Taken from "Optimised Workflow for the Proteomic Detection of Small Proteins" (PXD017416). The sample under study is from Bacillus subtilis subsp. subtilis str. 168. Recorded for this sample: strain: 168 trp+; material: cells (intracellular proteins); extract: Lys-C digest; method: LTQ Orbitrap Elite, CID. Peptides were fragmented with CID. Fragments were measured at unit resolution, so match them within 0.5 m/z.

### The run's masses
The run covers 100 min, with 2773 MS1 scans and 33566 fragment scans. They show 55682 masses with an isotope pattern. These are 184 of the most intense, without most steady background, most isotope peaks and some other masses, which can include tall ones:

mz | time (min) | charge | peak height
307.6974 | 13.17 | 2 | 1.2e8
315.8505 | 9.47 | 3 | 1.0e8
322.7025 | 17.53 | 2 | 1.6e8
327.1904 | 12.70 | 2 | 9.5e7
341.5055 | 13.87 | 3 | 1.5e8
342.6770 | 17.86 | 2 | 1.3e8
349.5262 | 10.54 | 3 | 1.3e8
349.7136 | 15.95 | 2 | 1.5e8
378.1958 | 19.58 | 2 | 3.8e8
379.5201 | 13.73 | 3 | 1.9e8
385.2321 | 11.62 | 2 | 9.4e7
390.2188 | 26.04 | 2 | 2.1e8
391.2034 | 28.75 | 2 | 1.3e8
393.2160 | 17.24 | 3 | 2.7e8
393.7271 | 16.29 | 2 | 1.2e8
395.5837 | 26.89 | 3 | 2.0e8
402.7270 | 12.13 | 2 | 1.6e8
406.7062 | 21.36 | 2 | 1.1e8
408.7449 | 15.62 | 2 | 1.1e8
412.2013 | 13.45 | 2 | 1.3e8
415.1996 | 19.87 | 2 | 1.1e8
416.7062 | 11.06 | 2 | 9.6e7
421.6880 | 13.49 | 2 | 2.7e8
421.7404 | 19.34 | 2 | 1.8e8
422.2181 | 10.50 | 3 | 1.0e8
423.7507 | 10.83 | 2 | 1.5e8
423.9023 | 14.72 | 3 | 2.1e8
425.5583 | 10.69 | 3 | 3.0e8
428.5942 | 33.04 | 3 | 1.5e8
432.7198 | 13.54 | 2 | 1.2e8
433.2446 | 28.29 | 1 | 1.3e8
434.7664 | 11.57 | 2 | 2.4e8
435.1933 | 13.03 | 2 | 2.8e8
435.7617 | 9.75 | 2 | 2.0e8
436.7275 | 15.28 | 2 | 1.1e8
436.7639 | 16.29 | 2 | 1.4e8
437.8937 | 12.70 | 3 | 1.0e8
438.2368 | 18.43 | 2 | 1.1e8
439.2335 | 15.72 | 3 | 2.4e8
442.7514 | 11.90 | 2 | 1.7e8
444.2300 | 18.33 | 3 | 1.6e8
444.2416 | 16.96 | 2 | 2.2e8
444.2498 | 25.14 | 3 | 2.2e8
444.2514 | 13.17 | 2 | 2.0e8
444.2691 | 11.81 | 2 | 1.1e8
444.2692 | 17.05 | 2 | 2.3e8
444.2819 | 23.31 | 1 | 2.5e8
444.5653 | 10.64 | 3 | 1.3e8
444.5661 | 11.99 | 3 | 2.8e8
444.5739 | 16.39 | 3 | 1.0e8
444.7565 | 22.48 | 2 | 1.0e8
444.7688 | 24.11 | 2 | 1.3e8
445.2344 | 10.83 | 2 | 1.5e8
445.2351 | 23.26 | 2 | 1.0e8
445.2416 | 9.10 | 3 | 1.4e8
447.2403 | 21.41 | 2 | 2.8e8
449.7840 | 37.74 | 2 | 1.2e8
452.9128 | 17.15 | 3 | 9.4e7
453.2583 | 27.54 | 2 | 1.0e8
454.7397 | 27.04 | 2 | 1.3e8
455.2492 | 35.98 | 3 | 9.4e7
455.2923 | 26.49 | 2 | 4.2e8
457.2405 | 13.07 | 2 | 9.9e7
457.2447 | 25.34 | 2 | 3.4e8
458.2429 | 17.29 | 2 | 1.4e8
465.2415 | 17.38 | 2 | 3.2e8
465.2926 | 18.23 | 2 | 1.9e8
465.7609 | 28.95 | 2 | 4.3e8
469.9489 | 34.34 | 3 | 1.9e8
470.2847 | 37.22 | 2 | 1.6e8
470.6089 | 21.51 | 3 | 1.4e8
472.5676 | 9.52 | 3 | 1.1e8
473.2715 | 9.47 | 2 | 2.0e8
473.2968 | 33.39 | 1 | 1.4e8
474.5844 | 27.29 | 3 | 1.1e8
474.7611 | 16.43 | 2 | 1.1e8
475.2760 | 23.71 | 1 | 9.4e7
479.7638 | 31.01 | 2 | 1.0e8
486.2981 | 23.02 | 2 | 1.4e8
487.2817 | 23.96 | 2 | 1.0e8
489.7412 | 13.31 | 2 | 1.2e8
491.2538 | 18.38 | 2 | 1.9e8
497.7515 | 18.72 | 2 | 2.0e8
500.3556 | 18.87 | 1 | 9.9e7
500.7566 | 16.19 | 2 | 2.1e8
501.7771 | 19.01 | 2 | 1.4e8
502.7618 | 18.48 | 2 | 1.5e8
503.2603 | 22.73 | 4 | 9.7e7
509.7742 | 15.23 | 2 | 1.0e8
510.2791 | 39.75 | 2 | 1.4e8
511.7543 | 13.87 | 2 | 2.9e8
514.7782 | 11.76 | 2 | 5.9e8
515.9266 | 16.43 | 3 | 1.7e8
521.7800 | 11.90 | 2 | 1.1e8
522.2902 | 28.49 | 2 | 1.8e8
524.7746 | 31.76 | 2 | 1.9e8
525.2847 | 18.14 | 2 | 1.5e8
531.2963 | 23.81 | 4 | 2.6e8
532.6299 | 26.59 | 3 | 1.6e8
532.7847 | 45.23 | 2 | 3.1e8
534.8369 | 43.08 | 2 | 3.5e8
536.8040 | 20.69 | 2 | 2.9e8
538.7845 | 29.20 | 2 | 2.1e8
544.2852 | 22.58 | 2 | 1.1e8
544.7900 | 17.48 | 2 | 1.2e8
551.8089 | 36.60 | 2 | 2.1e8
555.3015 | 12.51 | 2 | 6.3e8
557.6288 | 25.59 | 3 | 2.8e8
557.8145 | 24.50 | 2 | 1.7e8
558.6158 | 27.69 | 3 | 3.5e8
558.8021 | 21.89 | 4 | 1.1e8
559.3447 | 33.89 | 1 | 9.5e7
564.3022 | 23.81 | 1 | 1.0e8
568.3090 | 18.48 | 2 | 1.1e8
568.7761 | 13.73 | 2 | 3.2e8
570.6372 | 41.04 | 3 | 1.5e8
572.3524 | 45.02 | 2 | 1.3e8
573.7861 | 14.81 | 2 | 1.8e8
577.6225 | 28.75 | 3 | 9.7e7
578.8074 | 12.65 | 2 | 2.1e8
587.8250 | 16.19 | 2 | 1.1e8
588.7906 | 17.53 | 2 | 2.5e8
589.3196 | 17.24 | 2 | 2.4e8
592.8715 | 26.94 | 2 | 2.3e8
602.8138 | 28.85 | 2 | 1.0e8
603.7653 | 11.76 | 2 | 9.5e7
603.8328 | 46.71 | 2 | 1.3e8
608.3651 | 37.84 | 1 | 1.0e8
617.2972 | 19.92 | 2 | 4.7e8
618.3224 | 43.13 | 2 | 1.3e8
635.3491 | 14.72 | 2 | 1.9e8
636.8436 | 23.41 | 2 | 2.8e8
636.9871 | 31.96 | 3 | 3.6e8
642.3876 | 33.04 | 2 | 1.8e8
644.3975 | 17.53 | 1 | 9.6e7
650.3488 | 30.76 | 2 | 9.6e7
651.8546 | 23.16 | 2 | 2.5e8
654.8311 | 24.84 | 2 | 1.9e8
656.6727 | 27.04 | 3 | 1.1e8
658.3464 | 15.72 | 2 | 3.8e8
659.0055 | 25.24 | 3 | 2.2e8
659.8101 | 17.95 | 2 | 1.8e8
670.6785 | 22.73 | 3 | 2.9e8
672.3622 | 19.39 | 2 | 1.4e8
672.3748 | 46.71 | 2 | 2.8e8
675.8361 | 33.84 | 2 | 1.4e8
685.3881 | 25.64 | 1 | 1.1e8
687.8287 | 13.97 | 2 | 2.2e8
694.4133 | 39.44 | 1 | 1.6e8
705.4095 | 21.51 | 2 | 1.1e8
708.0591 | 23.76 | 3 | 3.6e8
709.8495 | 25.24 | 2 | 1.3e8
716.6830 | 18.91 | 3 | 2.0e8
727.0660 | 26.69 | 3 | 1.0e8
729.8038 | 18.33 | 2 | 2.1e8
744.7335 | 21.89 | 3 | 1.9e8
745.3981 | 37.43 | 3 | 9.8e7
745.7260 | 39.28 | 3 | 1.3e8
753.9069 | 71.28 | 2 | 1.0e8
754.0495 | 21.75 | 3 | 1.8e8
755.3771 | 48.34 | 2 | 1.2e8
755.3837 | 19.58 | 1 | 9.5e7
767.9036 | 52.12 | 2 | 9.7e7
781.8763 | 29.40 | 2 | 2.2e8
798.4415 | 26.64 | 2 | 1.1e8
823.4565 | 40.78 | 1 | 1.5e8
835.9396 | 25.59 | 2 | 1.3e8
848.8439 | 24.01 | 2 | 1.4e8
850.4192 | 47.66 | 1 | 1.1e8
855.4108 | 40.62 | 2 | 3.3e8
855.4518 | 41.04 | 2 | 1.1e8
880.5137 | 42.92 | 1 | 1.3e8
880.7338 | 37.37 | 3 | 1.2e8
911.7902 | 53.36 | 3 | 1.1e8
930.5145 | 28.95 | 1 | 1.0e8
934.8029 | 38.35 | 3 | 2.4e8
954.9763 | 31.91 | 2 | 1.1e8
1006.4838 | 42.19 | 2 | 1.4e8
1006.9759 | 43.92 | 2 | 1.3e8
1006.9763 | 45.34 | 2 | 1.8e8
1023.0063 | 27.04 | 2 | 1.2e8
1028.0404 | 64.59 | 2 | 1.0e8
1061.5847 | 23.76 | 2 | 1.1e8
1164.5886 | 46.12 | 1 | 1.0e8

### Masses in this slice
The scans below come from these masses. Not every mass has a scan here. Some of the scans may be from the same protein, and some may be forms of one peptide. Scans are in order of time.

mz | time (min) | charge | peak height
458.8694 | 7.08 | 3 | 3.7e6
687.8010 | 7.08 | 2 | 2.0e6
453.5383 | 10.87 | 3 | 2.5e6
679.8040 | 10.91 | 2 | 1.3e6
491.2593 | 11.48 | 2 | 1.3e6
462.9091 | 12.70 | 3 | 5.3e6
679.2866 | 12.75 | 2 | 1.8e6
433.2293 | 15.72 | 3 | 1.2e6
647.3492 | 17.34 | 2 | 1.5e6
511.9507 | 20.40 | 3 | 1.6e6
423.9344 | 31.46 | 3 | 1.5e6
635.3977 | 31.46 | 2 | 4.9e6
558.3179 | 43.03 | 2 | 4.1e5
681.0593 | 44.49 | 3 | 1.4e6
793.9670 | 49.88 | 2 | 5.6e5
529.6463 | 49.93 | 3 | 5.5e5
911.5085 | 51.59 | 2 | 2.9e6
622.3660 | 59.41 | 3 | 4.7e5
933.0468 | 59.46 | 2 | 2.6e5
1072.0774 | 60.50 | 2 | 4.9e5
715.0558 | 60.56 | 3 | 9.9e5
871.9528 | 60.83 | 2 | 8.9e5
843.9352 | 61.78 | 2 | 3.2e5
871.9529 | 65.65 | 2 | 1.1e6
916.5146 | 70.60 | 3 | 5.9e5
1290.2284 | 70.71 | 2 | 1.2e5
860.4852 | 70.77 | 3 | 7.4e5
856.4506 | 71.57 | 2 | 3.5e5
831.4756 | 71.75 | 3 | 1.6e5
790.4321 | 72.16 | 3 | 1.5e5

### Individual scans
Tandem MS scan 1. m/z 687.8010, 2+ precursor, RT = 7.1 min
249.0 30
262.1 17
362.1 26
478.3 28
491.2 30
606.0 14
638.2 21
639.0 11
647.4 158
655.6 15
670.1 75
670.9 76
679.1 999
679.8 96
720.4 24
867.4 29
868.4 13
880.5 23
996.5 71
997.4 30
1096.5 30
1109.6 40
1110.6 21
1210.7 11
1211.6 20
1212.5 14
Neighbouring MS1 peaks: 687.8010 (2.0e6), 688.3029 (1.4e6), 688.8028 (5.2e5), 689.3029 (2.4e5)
Top hit: QHIEM(ox)NQSEDK, confident, 99%
Source protein: Uncharacterized protein YvfG (yvfG, P71066)
Assigned peaks: precursor-H2O^2 679.1; precursor-NH3^2 679.8; y8 996.5; y9 1109.6; b9-NH3 1096.5; b4-NH3 491.2; b2-NH3 249.0; y8+i 997.4; y7 867.4; y4 478.3; y6 720.4; b7-NH3 880.5; y9+i 1110.6; b10-NH3 1211.6; b10-NH3+i 1212.5; y7+i 868.4

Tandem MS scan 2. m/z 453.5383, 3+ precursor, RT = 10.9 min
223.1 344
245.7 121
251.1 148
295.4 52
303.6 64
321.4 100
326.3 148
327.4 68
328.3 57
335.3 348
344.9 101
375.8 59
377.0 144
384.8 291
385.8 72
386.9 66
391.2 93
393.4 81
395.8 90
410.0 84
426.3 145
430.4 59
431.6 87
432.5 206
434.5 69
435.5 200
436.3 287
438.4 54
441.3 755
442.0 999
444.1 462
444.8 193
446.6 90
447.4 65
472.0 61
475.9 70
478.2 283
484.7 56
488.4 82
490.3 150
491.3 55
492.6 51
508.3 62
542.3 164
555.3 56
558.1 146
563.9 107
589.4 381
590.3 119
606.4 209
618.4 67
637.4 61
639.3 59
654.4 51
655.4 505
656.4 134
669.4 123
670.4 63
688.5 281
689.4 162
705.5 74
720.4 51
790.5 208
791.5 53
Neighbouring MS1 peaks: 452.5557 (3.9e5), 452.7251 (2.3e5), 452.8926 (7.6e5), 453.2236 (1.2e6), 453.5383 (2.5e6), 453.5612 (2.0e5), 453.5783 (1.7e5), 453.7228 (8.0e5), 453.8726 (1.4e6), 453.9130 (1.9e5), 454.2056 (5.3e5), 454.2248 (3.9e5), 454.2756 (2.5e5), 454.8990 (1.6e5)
Top hit: QHIEMNQSEDK, confident, 99%
Source protein: Uncharacterized protein YvfG (yvfG, P71066)
Assigned peaks: b7^2 441.3; y4 478.2; y7^2 426.3; b6^2 377.0; y3 391.2; y5^2 303.6; b4 508.3; b5 639.3; b8^2 484.7; y6 720.4

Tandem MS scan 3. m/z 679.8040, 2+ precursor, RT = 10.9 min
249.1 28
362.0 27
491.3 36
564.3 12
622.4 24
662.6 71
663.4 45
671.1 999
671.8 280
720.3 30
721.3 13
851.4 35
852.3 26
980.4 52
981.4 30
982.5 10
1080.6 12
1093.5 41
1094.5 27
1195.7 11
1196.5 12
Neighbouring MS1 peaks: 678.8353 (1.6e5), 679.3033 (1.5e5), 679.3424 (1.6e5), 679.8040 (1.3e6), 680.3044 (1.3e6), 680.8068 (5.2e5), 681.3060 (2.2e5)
Relative to scan 1, this peptide measures about 15.99 Da lighter. The peaks in common include that scan's y6. Shifted by that mass: scan 1's y7 to 851.4, y8 to 980.4, y9 to 1093.5.
Top hit: QHIEMNQSEDK, probable, 90%
Source protein: Uncharacterized protein YvfG (yvfG, P71066)
Assigned peaks: precursor-H2O^2 671.1; y8 980.4; y9 1093.5; b4-NH3 491.3; y7 851.4; y6 720.3; y8+i 981.4; b2-NH3 249.1; y9+i 1094.5; b3-NH3 362.0; b5-NH3 622.4; y6+i 721.3

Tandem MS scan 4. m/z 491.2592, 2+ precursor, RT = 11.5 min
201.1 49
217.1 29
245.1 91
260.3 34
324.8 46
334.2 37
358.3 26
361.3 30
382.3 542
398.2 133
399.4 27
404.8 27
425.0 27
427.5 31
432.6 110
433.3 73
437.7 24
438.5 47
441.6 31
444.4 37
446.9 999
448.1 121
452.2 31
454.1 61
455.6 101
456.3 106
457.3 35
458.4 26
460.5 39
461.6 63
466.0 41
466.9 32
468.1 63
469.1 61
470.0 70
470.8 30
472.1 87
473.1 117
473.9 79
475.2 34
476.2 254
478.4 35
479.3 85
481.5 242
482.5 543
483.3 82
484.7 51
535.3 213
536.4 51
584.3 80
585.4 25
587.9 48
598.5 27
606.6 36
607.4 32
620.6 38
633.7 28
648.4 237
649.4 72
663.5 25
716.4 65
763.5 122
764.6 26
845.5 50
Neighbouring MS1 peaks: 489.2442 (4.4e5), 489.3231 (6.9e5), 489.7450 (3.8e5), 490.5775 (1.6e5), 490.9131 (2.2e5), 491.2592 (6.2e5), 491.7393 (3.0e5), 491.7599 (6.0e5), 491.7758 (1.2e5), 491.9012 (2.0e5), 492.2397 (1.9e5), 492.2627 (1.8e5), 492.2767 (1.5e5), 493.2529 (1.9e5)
Top hit: RIQHLDEA, probable, 90%
Source protein: Uncharacterized protein YvfG (yvfG, P71066)
Assigned peaks: b7^2 446.9; precursor-H2O^2 482.5; b6^2 382.3; b5 648.4; b4 535.3; b3 398.2; b6 763.5; y5 584.3; b5+i 649.4; b4+i 536.4; y2-H2O 201.1; y3 334.2; b3+i 399.4; b6+i 764.6; y5+i 585.4

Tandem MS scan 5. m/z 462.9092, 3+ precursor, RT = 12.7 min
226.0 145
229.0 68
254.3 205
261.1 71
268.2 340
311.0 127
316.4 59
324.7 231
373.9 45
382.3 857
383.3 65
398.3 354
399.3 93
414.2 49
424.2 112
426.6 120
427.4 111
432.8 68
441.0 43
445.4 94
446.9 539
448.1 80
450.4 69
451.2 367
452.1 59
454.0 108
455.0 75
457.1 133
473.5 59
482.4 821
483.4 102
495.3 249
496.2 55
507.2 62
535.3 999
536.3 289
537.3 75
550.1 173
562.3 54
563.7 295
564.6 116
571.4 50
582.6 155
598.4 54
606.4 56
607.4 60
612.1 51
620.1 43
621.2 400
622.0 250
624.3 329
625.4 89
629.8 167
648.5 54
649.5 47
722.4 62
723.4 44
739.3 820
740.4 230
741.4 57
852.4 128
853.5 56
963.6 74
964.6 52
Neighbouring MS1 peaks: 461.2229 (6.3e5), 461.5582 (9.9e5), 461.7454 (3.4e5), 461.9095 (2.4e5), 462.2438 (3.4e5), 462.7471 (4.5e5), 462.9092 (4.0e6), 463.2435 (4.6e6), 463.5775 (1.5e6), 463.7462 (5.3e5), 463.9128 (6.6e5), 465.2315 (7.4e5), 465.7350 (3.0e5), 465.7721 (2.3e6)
Compared with scan 4, this peptide measures about 405.20 Da heavier. Shared peaks include scan 4's b3, b4, b5, b6^2 and b7^2. Shifted by that mass: that scan's y3 to 739.3 (y6 here).
Top hit: RIQHLDEAYNK, confident, 99%
Source protein: Uncharacterized protein YvfG (yvfG, P71066)
Assigned peaks: b4 535.3; b6^2 382.3; b8^2 482.4; y6 739.3; b7^2 446.9; b10^2 621.2; b3 398.3; b4^2 268.2; y5 624.3; b9^2 563.7; b4+i 536.3; y4 or y8^2 495.3; b5^2 324.7; y6+i 740.4; precursor-H2O^3 457.1; y7 852.4; y7^2 426.6; y3 424.2; b3+i 399.3; y5+i 625.4; b8 963.6; y2 261.1; y7+i 853.5; b5 648.5; b8+i 964.6

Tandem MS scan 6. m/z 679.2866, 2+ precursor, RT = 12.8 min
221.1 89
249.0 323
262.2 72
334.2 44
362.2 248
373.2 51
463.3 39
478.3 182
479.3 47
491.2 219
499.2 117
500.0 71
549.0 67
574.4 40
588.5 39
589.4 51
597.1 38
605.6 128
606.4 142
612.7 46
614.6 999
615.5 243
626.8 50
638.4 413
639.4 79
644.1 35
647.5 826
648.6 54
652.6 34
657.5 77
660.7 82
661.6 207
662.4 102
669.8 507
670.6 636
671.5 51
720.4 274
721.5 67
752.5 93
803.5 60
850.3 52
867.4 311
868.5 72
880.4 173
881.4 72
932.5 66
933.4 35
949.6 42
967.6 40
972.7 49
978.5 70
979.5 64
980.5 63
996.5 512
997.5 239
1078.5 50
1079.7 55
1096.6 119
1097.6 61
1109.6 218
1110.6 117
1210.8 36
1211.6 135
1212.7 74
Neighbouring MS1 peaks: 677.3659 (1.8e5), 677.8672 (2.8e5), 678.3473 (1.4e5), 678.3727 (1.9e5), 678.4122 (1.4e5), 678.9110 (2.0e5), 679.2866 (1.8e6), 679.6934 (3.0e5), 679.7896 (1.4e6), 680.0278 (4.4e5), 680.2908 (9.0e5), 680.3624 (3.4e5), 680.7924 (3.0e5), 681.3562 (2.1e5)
Compared with scan 1, this peptide measures about 17.03 Da lighter. Recurring here: that scan's y4, y6, y7, y8 and y9.
Top hit: (pyro)-QHIEM(ox)NQSEDK, confident, 99%
Source protein: Uncharacterized protein YvfG (yvfG, P71066)
Assigned peaks: precursor-H2O^2 670.6; y8 996.5; b5 638.4; b2 249.0; y7 867.4; y6 720.4; b3 362.2; y8+i 997.5; b4 491.2; y9 1109.6; y4 478.3; b7 880.4; y5 606.4; b10 1211.6; b9 1096.6; y9+i 1110.6; b6 752.5; a2 221.1; b5+i 639.4; b10+i 1212.7; b7+i 881.4; y2 262.2; y7+i 868.5; y8-H2O 978.5; y6+i 721.5; b9+i 1097.6; y7-NH3 850.3; y5-NH3 589.4; y3-H2O 373.2; b9-H2O 1078.5; y4+i 479.3; a3 334.2; b8-H2O 949.6; b8 967.6; a4 463.3

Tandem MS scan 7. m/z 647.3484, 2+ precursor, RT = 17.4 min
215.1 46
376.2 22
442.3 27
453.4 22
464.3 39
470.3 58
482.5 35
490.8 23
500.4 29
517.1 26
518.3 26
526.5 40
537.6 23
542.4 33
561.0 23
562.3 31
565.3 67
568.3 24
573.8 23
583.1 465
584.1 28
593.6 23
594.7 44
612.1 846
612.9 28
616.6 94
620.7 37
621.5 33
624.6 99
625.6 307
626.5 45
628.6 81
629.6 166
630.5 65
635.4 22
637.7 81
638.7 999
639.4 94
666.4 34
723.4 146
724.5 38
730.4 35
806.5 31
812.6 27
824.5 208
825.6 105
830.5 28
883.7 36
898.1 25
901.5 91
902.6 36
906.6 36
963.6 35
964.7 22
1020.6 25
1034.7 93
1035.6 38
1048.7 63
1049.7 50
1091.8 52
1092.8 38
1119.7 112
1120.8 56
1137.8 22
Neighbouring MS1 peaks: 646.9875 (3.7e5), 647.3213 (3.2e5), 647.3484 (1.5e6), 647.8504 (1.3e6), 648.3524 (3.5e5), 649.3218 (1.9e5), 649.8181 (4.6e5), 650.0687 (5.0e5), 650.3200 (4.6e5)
Top hit: EIARTGTTAFAR, confident, 99%
Source protein: Acetolactate synthase small subunit (ilvH, P37252)
Assigned peaks: precursor-H2O^2 638.7; y11^2 583.1; y8 824.5; y7 723.4; b11 1119.7; y8+i 825.6; y10-NH3 1034.7; b9 901.5; y5 565.3; b10 1048.7; b4 470.3; b11+i 1120.8; b10+i 1049.7; a2 215.1; y4 464.3; y10-NH3+i 1035.6; y7+i 724.5; b9+i 902.6; y9-NH3 963.6; y6 666.4; y8-H2O 806.5; b8 830.5; a4 442.3; a10 1020.6; y9^2 490.8; y9-NH3+i 964.7; y3-NH3 376.2; b4-NH3 453.4

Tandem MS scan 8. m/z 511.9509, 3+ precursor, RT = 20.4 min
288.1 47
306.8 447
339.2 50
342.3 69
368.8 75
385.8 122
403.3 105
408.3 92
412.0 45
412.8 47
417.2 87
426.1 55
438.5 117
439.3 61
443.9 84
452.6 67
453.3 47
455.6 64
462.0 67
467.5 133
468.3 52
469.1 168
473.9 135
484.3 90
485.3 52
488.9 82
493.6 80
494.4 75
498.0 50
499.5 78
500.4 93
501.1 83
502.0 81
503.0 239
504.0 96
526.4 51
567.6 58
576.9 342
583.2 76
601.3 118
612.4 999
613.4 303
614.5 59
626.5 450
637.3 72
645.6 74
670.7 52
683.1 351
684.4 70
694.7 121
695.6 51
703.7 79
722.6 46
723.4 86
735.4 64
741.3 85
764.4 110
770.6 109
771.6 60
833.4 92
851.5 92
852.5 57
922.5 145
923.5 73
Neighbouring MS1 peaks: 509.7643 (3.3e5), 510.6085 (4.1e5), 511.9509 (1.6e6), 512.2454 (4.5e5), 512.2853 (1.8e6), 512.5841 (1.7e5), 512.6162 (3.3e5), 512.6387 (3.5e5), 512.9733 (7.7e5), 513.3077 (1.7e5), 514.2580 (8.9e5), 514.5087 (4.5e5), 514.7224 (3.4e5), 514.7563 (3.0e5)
Top hit: ERDVTYSAPLRVK, confident, 99%
Source protein: DNA-directed RNA polymerase subunit beta (rpoB, P37870)
Assigned peaks: y5 612.4; y5^2 306.8; y5+i 613.4; y12^3 469.1; b8 922.5; y8^2 467.5; y7^2 385.8; b5 601.3; b6 764.4; y7 770.6; b4 500.4; b7-H2O 833.4; b7 851.5; y11^3 or b7-H2O^2 417.2; b8+i 923.5; y6^2 342.3; b8^2 462.0; y7+i 771.6; b7+i 852.5

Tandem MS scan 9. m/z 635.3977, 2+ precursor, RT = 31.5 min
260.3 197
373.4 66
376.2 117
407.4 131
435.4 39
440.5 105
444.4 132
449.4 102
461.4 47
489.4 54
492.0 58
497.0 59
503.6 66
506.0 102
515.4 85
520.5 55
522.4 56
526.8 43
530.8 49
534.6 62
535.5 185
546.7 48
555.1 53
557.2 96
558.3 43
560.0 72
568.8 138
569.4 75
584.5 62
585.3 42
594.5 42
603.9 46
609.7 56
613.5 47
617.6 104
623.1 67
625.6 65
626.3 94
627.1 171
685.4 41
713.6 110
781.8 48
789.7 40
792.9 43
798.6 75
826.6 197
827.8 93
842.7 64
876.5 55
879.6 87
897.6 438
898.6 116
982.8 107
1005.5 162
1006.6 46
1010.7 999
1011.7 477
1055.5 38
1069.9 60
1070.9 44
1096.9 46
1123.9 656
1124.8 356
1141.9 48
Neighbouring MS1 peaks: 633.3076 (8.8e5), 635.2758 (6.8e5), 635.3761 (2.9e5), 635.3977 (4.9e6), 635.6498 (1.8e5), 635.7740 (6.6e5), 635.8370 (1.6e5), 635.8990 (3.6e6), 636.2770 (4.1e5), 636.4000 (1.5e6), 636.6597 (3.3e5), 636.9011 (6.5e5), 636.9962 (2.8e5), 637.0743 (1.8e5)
Top hit: SIVQRELALIK, confident, 99%
Source protein: Acetolactate synthase small subunit (ilvH, P37252)
Assigned peaks: b9 1010.7; b10 1123.9; b9+i 1011.7; b8 897.6; b10+i 1124.8; b7 826.6; y2 260.3; y9^2 535.5; y4 444.4; b8+i 898.6; b6 713.6; a9 982.8; b9^2 506.0; b8^2 449.4; precursor-H2O^2 626.3; b7+i 827.8; b8-H2O 879.6; a7 798.6; y3 373.4; y7 842.7; b5 584.5; y9 1069.9; y9+i 1070.9

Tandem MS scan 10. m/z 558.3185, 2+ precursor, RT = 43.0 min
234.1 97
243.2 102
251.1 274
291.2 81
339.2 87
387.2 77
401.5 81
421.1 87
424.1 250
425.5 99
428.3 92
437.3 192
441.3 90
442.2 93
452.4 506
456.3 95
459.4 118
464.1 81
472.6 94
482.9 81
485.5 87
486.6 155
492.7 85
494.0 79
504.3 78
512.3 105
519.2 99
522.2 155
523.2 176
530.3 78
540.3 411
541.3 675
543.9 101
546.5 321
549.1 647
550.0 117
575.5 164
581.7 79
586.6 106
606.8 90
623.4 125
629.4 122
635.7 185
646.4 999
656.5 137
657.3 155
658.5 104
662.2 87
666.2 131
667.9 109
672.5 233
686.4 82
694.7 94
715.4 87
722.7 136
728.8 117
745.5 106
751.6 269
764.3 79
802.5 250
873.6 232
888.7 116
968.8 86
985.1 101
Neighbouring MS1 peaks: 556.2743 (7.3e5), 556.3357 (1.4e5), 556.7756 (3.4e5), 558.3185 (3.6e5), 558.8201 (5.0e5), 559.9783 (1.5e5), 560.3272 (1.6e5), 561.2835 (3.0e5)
Top hit: ELAGVADILSK, confident, 99%
Source protein: Small ribosomal subunit protein uS5 (rpsE, P21467)
Assigned peaks: y6 646.4; b6 541.3; precursor-H2O^2 549.1; b5-H2O 452.4; y8 802.5; y9 873.6; y9^2 437.3; y5 575.5; b7 656.5; y6-NH3 629.4; y7 745.5; b2 243.2; y2 234.1; y10^2 494.0

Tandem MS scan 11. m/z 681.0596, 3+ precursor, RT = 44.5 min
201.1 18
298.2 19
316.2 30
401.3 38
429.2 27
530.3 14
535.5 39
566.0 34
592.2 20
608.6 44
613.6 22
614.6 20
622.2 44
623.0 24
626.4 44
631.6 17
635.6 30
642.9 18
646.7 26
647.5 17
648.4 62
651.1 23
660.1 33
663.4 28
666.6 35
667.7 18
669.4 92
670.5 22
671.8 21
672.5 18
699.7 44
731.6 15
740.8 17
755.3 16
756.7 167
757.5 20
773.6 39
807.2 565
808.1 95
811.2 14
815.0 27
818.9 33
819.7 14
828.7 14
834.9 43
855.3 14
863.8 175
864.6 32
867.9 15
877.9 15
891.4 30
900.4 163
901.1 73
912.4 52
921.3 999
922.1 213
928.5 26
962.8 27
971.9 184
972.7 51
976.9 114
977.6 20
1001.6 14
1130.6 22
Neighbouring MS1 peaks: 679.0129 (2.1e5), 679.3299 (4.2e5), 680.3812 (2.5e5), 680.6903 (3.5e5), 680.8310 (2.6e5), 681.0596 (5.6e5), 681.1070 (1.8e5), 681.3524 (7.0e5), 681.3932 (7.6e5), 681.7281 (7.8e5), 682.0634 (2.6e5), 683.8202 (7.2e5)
Compared with scan 9, this peptide measures about 771.38 Da heavier. The peaks in common include scan 9's y9^2. Moved by the same mass, divided by the ion's charge: scan 9's b8^2 to 834.9 (b15^2 here), b9^2 to 891.4 (b16^2 here).
Top hit: VTDITNQSIVQRELALIK, confident, 99%
Source protein: Acetolactate synthase small subunit (ilvH, P37252)
Assigned peaks: y16^2 921.3; y14^2 807.2; y17^2 971.9; y15^2 863.8; y13^2 756.7; y6-NH3 or b12-H2O^2 669.4; y12^2 699.7; b15^2 834.9; y9^2 535.5; a4 401.3; b3 316.2; y11^2 635.6; b16^2 891.4; b4 429.2

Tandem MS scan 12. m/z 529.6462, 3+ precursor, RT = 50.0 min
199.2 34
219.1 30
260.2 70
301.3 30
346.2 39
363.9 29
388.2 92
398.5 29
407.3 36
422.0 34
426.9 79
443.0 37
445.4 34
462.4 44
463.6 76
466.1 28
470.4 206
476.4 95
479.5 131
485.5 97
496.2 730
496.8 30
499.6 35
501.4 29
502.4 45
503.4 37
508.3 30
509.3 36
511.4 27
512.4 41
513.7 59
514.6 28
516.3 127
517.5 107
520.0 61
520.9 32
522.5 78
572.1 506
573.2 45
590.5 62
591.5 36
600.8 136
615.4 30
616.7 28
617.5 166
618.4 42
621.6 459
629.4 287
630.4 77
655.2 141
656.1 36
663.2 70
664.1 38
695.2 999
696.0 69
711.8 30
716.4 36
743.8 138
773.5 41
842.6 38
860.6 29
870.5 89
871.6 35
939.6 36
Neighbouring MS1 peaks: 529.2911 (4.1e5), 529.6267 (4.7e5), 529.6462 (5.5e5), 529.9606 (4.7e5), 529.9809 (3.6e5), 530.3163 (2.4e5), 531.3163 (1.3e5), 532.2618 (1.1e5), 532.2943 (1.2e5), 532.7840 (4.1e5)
Top hit: TPFVVIRALSDIAGK, confident, 99%
Source protein: 5'-methylthioadenosine/S-adenosylhomocysteine nucleosidase (mtnN, O32028)
Assigned peaks: y13^2 695.2; y14^3 496.2; y11^2 572.1; y12^2 621.6; a6 629.4; y14^2 743.8; b11^2 600.8; a5 516.3; y4 388.2; y10^2 522.5; b3 346.2; b7^2 407.3; b4 445.4; b2 199.2

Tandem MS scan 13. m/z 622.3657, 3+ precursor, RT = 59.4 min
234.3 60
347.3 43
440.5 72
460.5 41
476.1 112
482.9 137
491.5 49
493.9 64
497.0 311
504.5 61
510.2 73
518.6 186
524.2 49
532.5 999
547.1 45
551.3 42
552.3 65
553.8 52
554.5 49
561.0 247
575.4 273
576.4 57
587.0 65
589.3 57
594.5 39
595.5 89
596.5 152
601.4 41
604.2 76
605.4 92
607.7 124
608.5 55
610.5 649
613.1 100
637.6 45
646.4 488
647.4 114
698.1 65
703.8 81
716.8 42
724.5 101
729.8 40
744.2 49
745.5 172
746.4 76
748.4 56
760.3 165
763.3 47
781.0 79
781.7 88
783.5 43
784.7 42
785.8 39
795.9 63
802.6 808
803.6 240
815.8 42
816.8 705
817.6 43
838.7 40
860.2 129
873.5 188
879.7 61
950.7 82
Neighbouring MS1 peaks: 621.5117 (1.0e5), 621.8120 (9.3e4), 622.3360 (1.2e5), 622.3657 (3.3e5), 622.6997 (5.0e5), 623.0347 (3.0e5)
Against scan 10, the neutral mass is about 749.45 Da heavier. Recurring here: that scan's y5, y6, y7, y8, y9 and y10^2.
Top hit: GGPVRAVLELAGVADILSK, confident, 99%
Source protein: Small ribosomal subunit protein uS5 (rpsE, P21467)
Assigned peaks: b11^2 532.5; y8 802.6; b17^2 816.8; b13^2 610.5; y6 646.4; b10^2 497.0; y5 575.4; b12^2 561.0; y8+i 803.6; y9 873.5; y7 745.5; b16^2 760.3; b18^2 860.2; y6+i 647.4; b15^2 703.8; y7+i 746.4; b9^2 440.5; y10^2 493.9; b9 879.7; y5+i 576.4; y3 347.3; y4 460.5

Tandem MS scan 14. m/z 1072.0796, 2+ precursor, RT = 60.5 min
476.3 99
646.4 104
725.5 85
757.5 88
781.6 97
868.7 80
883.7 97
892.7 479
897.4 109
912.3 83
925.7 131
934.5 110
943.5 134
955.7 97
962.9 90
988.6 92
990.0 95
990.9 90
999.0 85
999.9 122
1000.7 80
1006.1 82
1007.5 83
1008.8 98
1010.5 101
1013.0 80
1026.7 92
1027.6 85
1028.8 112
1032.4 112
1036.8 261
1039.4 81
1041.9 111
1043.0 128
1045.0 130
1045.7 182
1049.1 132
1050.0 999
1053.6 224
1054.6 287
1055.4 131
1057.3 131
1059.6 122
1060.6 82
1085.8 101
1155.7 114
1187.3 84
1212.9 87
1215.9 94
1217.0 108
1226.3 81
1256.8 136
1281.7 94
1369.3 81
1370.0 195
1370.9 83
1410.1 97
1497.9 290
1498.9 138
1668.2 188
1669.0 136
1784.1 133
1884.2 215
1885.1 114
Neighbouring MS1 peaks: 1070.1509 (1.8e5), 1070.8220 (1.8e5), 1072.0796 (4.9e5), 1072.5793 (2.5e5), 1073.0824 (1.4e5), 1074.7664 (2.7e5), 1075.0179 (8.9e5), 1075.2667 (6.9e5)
Top hit: GSNTPINMIRATLQGLSELK, confident, 99%
Source protein: Small ribosomal subunit protein uS5 (rpsE, P21467)
Assigned peaks: y16^2 892.7; b14 1497.9; b18 1884.2; b13 1370.0; b16 1668.2; b14+i 1498.9; b16+i 1669.0; b12 1256.8; y17^2 943.5; y16 1784.1; y10 1059.6; b11 1155.7; y6 646.4; y4 476.3; y11 1215.9; y9 988.6; y7-NH3 757.5; b13+i 1370.9; y10+i 1060.6

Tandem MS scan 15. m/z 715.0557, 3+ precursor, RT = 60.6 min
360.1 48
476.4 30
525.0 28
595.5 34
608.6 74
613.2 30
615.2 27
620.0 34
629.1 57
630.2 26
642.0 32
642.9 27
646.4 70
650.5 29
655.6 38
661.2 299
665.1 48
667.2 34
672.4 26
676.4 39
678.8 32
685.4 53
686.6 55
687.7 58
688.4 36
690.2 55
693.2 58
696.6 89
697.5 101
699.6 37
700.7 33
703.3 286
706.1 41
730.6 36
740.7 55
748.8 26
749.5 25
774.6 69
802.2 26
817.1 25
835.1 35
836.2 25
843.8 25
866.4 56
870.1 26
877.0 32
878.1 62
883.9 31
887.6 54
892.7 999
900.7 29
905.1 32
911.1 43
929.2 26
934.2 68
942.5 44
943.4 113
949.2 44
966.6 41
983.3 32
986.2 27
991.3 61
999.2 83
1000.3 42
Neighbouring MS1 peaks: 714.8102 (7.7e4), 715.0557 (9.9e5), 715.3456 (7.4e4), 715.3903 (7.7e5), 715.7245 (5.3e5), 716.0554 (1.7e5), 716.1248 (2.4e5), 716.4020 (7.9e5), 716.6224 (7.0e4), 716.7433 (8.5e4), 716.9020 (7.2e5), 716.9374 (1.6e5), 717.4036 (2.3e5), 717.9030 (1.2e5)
The same neutral mass as scan 14, at another charge and at about the same time. Shared peaks include scan 14's y4, y6, y16^2 and y17^2.
Top hit: GSNTPINMIRATLQGLSELK, confident, 99%
Source protein: Small ribosomal subunit protein uS5 (rpsE, P21467)
Assigned peaks: y16^2 892.7; y18-H2O^3 661.2; y17^2 943.4; b19^2 999.2; y6 646.4; y7 774.6; y8 887.6; b4 360.1; y4 476.4

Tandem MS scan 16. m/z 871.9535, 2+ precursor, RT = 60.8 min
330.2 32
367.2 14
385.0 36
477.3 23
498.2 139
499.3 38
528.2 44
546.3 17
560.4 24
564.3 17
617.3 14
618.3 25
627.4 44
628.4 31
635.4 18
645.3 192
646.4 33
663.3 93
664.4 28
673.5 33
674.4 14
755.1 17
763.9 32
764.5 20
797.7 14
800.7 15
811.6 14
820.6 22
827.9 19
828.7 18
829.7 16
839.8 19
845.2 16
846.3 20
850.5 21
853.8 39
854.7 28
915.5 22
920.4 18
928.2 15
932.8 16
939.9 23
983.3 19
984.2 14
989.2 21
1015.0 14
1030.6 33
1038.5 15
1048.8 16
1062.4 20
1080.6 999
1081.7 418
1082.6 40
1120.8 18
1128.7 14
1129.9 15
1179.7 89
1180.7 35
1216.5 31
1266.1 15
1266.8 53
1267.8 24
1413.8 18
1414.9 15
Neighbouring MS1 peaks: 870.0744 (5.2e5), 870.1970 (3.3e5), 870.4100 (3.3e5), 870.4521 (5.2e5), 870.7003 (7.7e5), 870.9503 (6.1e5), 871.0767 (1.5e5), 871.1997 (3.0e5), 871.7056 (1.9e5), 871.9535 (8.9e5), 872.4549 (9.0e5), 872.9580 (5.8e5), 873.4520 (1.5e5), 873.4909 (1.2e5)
Top hit: SELFSVPYFIE(cam)NLK, likely, 70%
Source protein: Uncharacterized protein YvfG (yvfG, P71066), if the peptide is right
Assigned peaks: y8 1080.6; y8+i 1081.7; b6-H2O 645.3; b6 663.3; y9 1179.7; y10 1266.8; y9+i 1180.7; y5 673.5; y12^2 763.9; b3 330.2; b6+i 664.4; y10+i 1267.8; y4 560.4; b4 477.3; y6 820.6; y5+i 674.4

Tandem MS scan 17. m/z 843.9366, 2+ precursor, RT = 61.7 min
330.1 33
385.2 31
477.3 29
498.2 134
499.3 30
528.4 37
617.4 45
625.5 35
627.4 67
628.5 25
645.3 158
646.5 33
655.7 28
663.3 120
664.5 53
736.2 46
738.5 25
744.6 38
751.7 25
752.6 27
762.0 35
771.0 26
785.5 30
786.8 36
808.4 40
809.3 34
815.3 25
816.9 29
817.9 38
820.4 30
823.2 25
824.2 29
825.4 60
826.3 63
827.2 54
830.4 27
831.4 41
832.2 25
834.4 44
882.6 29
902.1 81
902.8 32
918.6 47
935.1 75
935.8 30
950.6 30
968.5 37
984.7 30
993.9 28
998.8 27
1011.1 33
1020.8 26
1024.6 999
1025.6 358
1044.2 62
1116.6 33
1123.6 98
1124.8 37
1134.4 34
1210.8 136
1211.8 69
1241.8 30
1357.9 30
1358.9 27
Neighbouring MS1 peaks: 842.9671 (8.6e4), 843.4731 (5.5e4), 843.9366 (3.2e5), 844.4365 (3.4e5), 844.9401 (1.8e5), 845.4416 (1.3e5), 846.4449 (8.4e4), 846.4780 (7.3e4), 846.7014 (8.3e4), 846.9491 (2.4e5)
Top hit: SELFSVPYFIEN(deam)LK, likely, 80%
Source protein: Uncharacterized protein YvfG (yvfG, P71066), if the peptide is right
Assigned peaks: y8 1024.6; y8+i 1025.6; b6-H2O 645.3; y10 1210.8; b6 663.3; y9 1123.6; y10+i 1211.8; b6+i 664.5; y5 617.4; y9+i 1124.8; b6-H2O+i 646.5; y11 1357.9; b4 477.3; y11+i 1358.9

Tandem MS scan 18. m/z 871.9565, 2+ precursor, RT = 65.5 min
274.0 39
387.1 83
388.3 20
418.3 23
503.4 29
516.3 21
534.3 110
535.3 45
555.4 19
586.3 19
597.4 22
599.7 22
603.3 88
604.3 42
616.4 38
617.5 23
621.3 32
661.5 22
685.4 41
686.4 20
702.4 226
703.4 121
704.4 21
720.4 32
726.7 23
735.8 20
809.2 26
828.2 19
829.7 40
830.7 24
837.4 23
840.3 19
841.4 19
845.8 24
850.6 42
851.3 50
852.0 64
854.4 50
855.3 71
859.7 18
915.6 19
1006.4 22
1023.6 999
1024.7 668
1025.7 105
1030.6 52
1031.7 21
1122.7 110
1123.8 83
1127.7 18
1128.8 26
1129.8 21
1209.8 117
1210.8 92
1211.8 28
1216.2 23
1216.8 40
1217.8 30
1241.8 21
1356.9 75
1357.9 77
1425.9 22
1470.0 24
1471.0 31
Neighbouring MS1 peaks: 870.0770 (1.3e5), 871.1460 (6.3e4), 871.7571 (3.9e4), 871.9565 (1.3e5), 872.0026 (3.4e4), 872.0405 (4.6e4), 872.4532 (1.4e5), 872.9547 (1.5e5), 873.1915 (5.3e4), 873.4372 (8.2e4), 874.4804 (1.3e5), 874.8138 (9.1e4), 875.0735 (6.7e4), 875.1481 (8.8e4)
Top hit: SE(cam)LFSVPYFIENLK, possible, 40%; (cam)-SELFSVPYFIENLK, unlikely, 35%
Positional isomers that this scan does not fully resolve.
Source protein: Uncharacterized protein YvfG (yvfG, P71066), if the peptide is right
Assigned peaks, taking the likeliest candidate: y8 1023.6; y8+i 1024.7; b6-H2O 702.4; b6-H2O+i 703.4; y10 1209.8; y9 1122.7; b4 534.3; y10+i 1210.8; b5-H2O 603.3; b3 387.1; y9+i 1123.8; y11+i 1357.9; y11 1356.9; b4+i 535.3; b2 274.0; y5 616.4; b5 621.3; b6 720.4; y4 503.4; y12 1470.0; b4-H2O 516.3; b3+i 388.3; b9 1127.7

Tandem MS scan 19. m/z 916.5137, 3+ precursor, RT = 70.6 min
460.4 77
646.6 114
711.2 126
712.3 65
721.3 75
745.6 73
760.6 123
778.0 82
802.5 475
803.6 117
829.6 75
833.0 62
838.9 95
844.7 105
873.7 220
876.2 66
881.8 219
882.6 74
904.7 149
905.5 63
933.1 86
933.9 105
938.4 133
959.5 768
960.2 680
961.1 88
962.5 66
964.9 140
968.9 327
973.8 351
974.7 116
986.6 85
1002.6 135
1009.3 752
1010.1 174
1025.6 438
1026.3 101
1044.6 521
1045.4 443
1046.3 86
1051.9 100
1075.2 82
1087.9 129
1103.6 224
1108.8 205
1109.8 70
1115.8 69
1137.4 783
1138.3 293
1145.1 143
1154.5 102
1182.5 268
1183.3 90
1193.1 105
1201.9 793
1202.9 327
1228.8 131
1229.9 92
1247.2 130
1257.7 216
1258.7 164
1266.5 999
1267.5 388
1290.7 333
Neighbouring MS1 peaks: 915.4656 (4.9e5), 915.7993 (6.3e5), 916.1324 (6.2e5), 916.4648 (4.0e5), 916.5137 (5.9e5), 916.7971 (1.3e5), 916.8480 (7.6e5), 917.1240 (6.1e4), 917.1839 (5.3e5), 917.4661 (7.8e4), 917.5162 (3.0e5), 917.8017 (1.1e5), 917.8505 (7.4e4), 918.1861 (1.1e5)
Against scan 13, the neutral mass is about 882.44 Da heavier. Shared peaks include scan 13's y4, y6, y7, y8 and y9. Moved by the same mass, divided by the ion's charge: scan 13's b9^2 to 881.8 (b19^2 here), b10^2 to 938.4 (b20^2 here), b11^2 to 973.8 (b21^2 here), b13^2 to 1051.9 (b23^2 here), b17^2 to 1257.7 (b27^2 here).
Top hit: PASEGTGVIAGGPVRAVLELAGVADILSK, confident, 99%
Source protein: Small ribosomal subunit protein uS5 (rpsE, P21467)
Assigned peaks: y8 802.5; y21^2 1025.6; b21^2 973.8; y27^2 1290.7; y20^2 968.9; y25^2 1182.5; y23^2 1103.6; y9 873.7; b19^2 881.8; b27^2 1257.7; y18^2 904.7; b20^2 938.4; y12 1228.8; y26^2 1247.2; b17^2 760.6; y8+i 803.6; y6 646.6; b23^2 1051.9; y12+i 1229.9; y19^2 933.1; y10 986.6; y15^2 778.0; y4 460.4; y7 745.6; y11 1115.8; y17^2 876.2

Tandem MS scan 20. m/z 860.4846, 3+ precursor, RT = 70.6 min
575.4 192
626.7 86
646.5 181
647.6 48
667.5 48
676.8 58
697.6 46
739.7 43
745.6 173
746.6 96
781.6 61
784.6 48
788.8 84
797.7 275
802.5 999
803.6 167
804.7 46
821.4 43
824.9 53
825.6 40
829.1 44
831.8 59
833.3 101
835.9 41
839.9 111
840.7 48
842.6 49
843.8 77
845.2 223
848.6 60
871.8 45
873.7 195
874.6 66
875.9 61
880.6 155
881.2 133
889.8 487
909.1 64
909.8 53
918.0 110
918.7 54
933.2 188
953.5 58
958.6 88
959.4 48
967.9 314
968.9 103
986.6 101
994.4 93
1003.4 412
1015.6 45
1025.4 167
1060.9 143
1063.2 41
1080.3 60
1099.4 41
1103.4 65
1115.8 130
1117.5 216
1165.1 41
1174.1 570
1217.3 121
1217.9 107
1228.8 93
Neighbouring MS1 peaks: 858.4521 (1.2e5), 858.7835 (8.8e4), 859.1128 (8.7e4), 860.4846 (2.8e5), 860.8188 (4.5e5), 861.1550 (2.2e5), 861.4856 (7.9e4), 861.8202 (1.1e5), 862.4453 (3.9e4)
Compared with scan 19, this peptide measures about 168.09 Da lighter. Recurring here: that scan's y8, y9, y10, y11, y12, y19^2, y21^2 and y23^2. Shifted by that mass, divided by the ion's charge: scan 19's b19^2 to 797.7 (b17^2 here), b21^2 to 889.8 (b19^2 here), b23^2 to 967.9 (b21^2 here), b27^2 to 1174.1 (b25^2 here).
Top hit: SEGTGVIAGGPVRAVLELAGVADILSK, confident, 99%
Source protein: Small ribosomal subunit protein uS5 (rpsE, P21467)
Assigned peaks: y8 802.5; b25^2 1174.1; b19^2 889.8; b22^2 1003.4; b21^2 967.9; b17^2 797.7; b18-H2O^2 845.2; b24^2 1117.5; y9 873.7; y5 575.4; y19^2 933.2; y6 646.5; y7 745.6; y8+i 803.6; y21^2 1025.4; b19-H2O^2 880.6; b23^2 1060.9; y11 1115.8; b26^2 1217.3; y10 986.6; y7+i 746.6; y12 1228.8; b22-H2O^2 994.4; b21-H2O^2 958.6; b17-H2O^2 or y25^3 788.8; y9+i 874.6; y23^2 1103.4; y6+i 647.6; y8-H2O 784.6

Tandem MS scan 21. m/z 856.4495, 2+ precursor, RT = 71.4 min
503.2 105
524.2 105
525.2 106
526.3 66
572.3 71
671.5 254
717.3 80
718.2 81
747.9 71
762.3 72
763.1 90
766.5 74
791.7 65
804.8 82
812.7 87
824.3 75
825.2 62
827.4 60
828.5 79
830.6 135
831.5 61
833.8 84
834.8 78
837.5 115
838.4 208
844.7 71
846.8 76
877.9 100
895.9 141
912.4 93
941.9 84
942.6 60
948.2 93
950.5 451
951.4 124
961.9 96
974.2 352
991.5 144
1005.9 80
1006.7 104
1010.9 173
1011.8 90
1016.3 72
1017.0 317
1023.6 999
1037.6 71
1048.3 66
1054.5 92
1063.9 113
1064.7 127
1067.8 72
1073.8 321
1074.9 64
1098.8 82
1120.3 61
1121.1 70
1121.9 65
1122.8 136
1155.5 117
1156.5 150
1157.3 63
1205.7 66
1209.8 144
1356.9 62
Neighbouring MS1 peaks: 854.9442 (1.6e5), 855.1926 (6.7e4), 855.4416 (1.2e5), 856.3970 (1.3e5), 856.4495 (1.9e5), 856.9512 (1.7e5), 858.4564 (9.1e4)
Top hit: (+26)-SELFSVPYFIENLK, unlikely, 30%
Source protein: Uncharacterized protein YvfG (yvfG, P71066), if the peptide is right
Assigned peaks: y8 1023.6; b6-H2O 671.5; y10 or b10 1209.8; y9 1122.8; b4 or y4 503.2; y8-NH3 1006.7; b5-H2O 572.3; y11 1356.9

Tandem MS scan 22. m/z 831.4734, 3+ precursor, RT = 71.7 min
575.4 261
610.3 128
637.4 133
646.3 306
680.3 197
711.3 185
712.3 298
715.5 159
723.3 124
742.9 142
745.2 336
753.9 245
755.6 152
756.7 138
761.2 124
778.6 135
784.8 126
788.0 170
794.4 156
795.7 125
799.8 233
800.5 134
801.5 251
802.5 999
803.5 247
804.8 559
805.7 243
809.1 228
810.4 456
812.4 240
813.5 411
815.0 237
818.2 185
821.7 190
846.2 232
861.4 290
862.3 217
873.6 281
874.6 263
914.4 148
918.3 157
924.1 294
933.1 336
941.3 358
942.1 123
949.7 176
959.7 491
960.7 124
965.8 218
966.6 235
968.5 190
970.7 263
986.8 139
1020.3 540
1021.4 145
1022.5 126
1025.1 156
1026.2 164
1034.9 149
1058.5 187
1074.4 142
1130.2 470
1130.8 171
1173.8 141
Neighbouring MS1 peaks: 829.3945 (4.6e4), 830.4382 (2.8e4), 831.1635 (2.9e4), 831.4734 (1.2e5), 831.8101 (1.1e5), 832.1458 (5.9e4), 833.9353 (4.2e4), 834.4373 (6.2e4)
Compared with scan 20, the neutral mass is about 87.03 Da lighter. Shared peaks include that scan's y5, y6, y8, y9, y10, y19^2 and y21^2. Moved by the same mass, divided by the ion's charge: that scan's b19^2 to 846.2 (b18^2 here), b22^2 to 959.7 (b21^2 here), b25^2 to 1130.2 (b24^2 here).
Top hit: EGTGVIAGGPVRAVLELAGVADILSK, probable, 90%
Source protein: Small ribosomal subunit protein uS5 (rpsE, P21467)
Assigned peaks: y8 802.5; b21^2 959.7; b24^2 1130.2; b17^2 810.4; y19^2 933.1; y6 646.3; b20^2 or y19-H2O^2 924.1; y9 873.6; y5 575.4; y8+i 803.5; b18^2 846.2; y20^2 or y10-H2O 968.5; y21^2 1025.1; y10 986.8; b7-H2O 610.3

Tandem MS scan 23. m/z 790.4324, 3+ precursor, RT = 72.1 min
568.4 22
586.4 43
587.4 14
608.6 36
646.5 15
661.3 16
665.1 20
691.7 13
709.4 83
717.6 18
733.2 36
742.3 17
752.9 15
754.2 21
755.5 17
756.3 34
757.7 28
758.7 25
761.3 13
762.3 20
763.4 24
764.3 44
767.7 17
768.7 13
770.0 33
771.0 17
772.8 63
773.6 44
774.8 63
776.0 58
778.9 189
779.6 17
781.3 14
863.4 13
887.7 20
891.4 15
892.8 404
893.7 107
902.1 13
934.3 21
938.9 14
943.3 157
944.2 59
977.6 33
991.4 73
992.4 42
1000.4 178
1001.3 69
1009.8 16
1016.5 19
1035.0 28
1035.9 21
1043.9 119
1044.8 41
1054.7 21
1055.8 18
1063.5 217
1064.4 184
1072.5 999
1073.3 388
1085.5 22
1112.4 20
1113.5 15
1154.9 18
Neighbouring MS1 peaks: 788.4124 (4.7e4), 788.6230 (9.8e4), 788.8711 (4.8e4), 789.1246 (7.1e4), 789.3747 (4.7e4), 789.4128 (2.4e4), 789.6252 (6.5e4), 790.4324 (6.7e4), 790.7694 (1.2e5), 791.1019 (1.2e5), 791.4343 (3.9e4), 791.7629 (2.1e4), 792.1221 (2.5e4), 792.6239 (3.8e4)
Relative to scan 15, the neutral mass is about 226.13 Da heavier. Recurring here: scan 15's y8, y16^2 and y17^2. Shifted by that mass: that scan's b4 to 586.4 (b6 here).
Top hit: (+26)-SLGSNTPINMIRATLQGLSELK, likely, 80%
Source protein: Small ribosomal subunit protein uS5 (rpsE, P21467), if the peptide is right
Assigned peaks: y20^2 1072.5; y16^2 892.8; y20-H2O^2 or y20-NH3^2 1063.5; y14-NH3^2 or y14-H2O^2 778.9; y18^2 1000.4; y17^2 943.3; y19^2 1043.9; y20-H2O^3 or y20-NH3^3 709.4; b6 586.4; y11^2 608.6; b6-H2O 568.4; y8 887.7; b6+i 587.4

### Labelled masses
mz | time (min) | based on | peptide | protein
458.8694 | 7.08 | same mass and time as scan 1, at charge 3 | QHIEM(ox)NQSEDK | yvfG
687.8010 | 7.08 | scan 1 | QHIEM(ox)NQSEDK | yvfG
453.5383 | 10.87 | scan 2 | QHIEMNQSEDK | yvfG
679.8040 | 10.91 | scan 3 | QHIEMNQSEDK | yvfG
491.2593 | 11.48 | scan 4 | RIQHLDEA | yvfG
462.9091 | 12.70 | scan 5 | RIQHLDEAYNK | yvfG
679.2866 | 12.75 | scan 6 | (pyro)-QHIEM(ox)NQSEDK | yvfG
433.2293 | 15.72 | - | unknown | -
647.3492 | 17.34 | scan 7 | EIARTGTTAFAR | ilvH
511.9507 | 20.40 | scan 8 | ERDVTYSAPLRVK | rpoB
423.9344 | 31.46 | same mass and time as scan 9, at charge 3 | SIVQRELALIK | ilvH
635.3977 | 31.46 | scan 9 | SIVQRELALIK | ilvH
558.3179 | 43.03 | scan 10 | ELAGVADILSK | rpsE
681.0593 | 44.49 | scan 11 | VTDITNQSIVQRELALIK | ilvH
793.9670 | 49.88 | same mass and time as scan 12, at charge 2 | TPFVVIRALSDIAGK | mtnN
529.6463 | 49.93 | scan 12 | TPFVVIRALSDIAGK | mtnN
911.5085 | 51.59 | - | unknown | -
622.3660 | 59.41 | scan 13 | GGPVRAVLELAGVADILSK | rpsE
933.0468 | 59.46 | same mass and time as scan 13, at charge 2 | GGPVRAVLELAGVADILSK | rpsE
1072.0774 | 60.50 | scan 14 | GSNTPINMIRATLQGLSELK | rpsE
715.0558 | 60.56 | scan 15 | GSNTPINMIRATLQGLSELK | rpsE
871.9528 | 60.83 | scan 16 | SELFSVPYFIE(cam)NLK (uncertain) | yvfG, if the peptide is right
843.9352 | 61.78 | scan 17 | SELFSVPYFIEN(deam)LK (uncertain) | yvfG, if the peptide is right
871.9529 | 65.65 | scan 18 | SE(cam)LFSVPYFIENLK (only a guess) | yvfG, if the peptide is right
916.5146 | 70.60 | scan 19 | PASEGTGVIAGGPVRAVLELAGVADILSK | rpsE
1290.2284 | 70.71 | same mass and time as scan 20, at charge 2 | SEGTGVIAGGPVRAVLELAGVADILSK | rpsE
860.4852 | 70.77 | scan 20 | SEGTGVIAGGPVRAVLELAGVADILSK | rpsE
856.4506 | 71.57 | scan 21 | (+26)-SELFSVPYFIENLK (only a guess) | yvfG, if the peptide is right
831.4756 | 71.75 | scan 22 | EGTGVIAGGPVRAVLELAGVADILSK | rpsE
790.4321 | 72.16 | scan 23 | (+26)-SLGSNTPINMIRATLQGLSELK (uncertain) | rpsE, if the peptide is right

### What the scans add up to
- Scans 1, 2, 3, 4, 5 and 6: 3 peptides of Uncharacterized protein YvfG (yvfG, P71066). These scans cover residues 16-26 and 55-65 of its 72 residues. Scans 16, 17, 18 and 21 may belong here too.
- Scans 7, 9 and 11: 3 peptides of Acetolactate synthase small subunit (ilvH, P37252). These scans cover residues 74-91 and 146-157 of its 172 residues.
- Scans 10, 13, 14, 15, 19, 20 and 22: 6 peptides of Small ribosomal subunit protein uS5 (rpsE, P21467). These scans cover residues 98-126 and 129-148 of its 166 residues. Scan 23 may belong here too.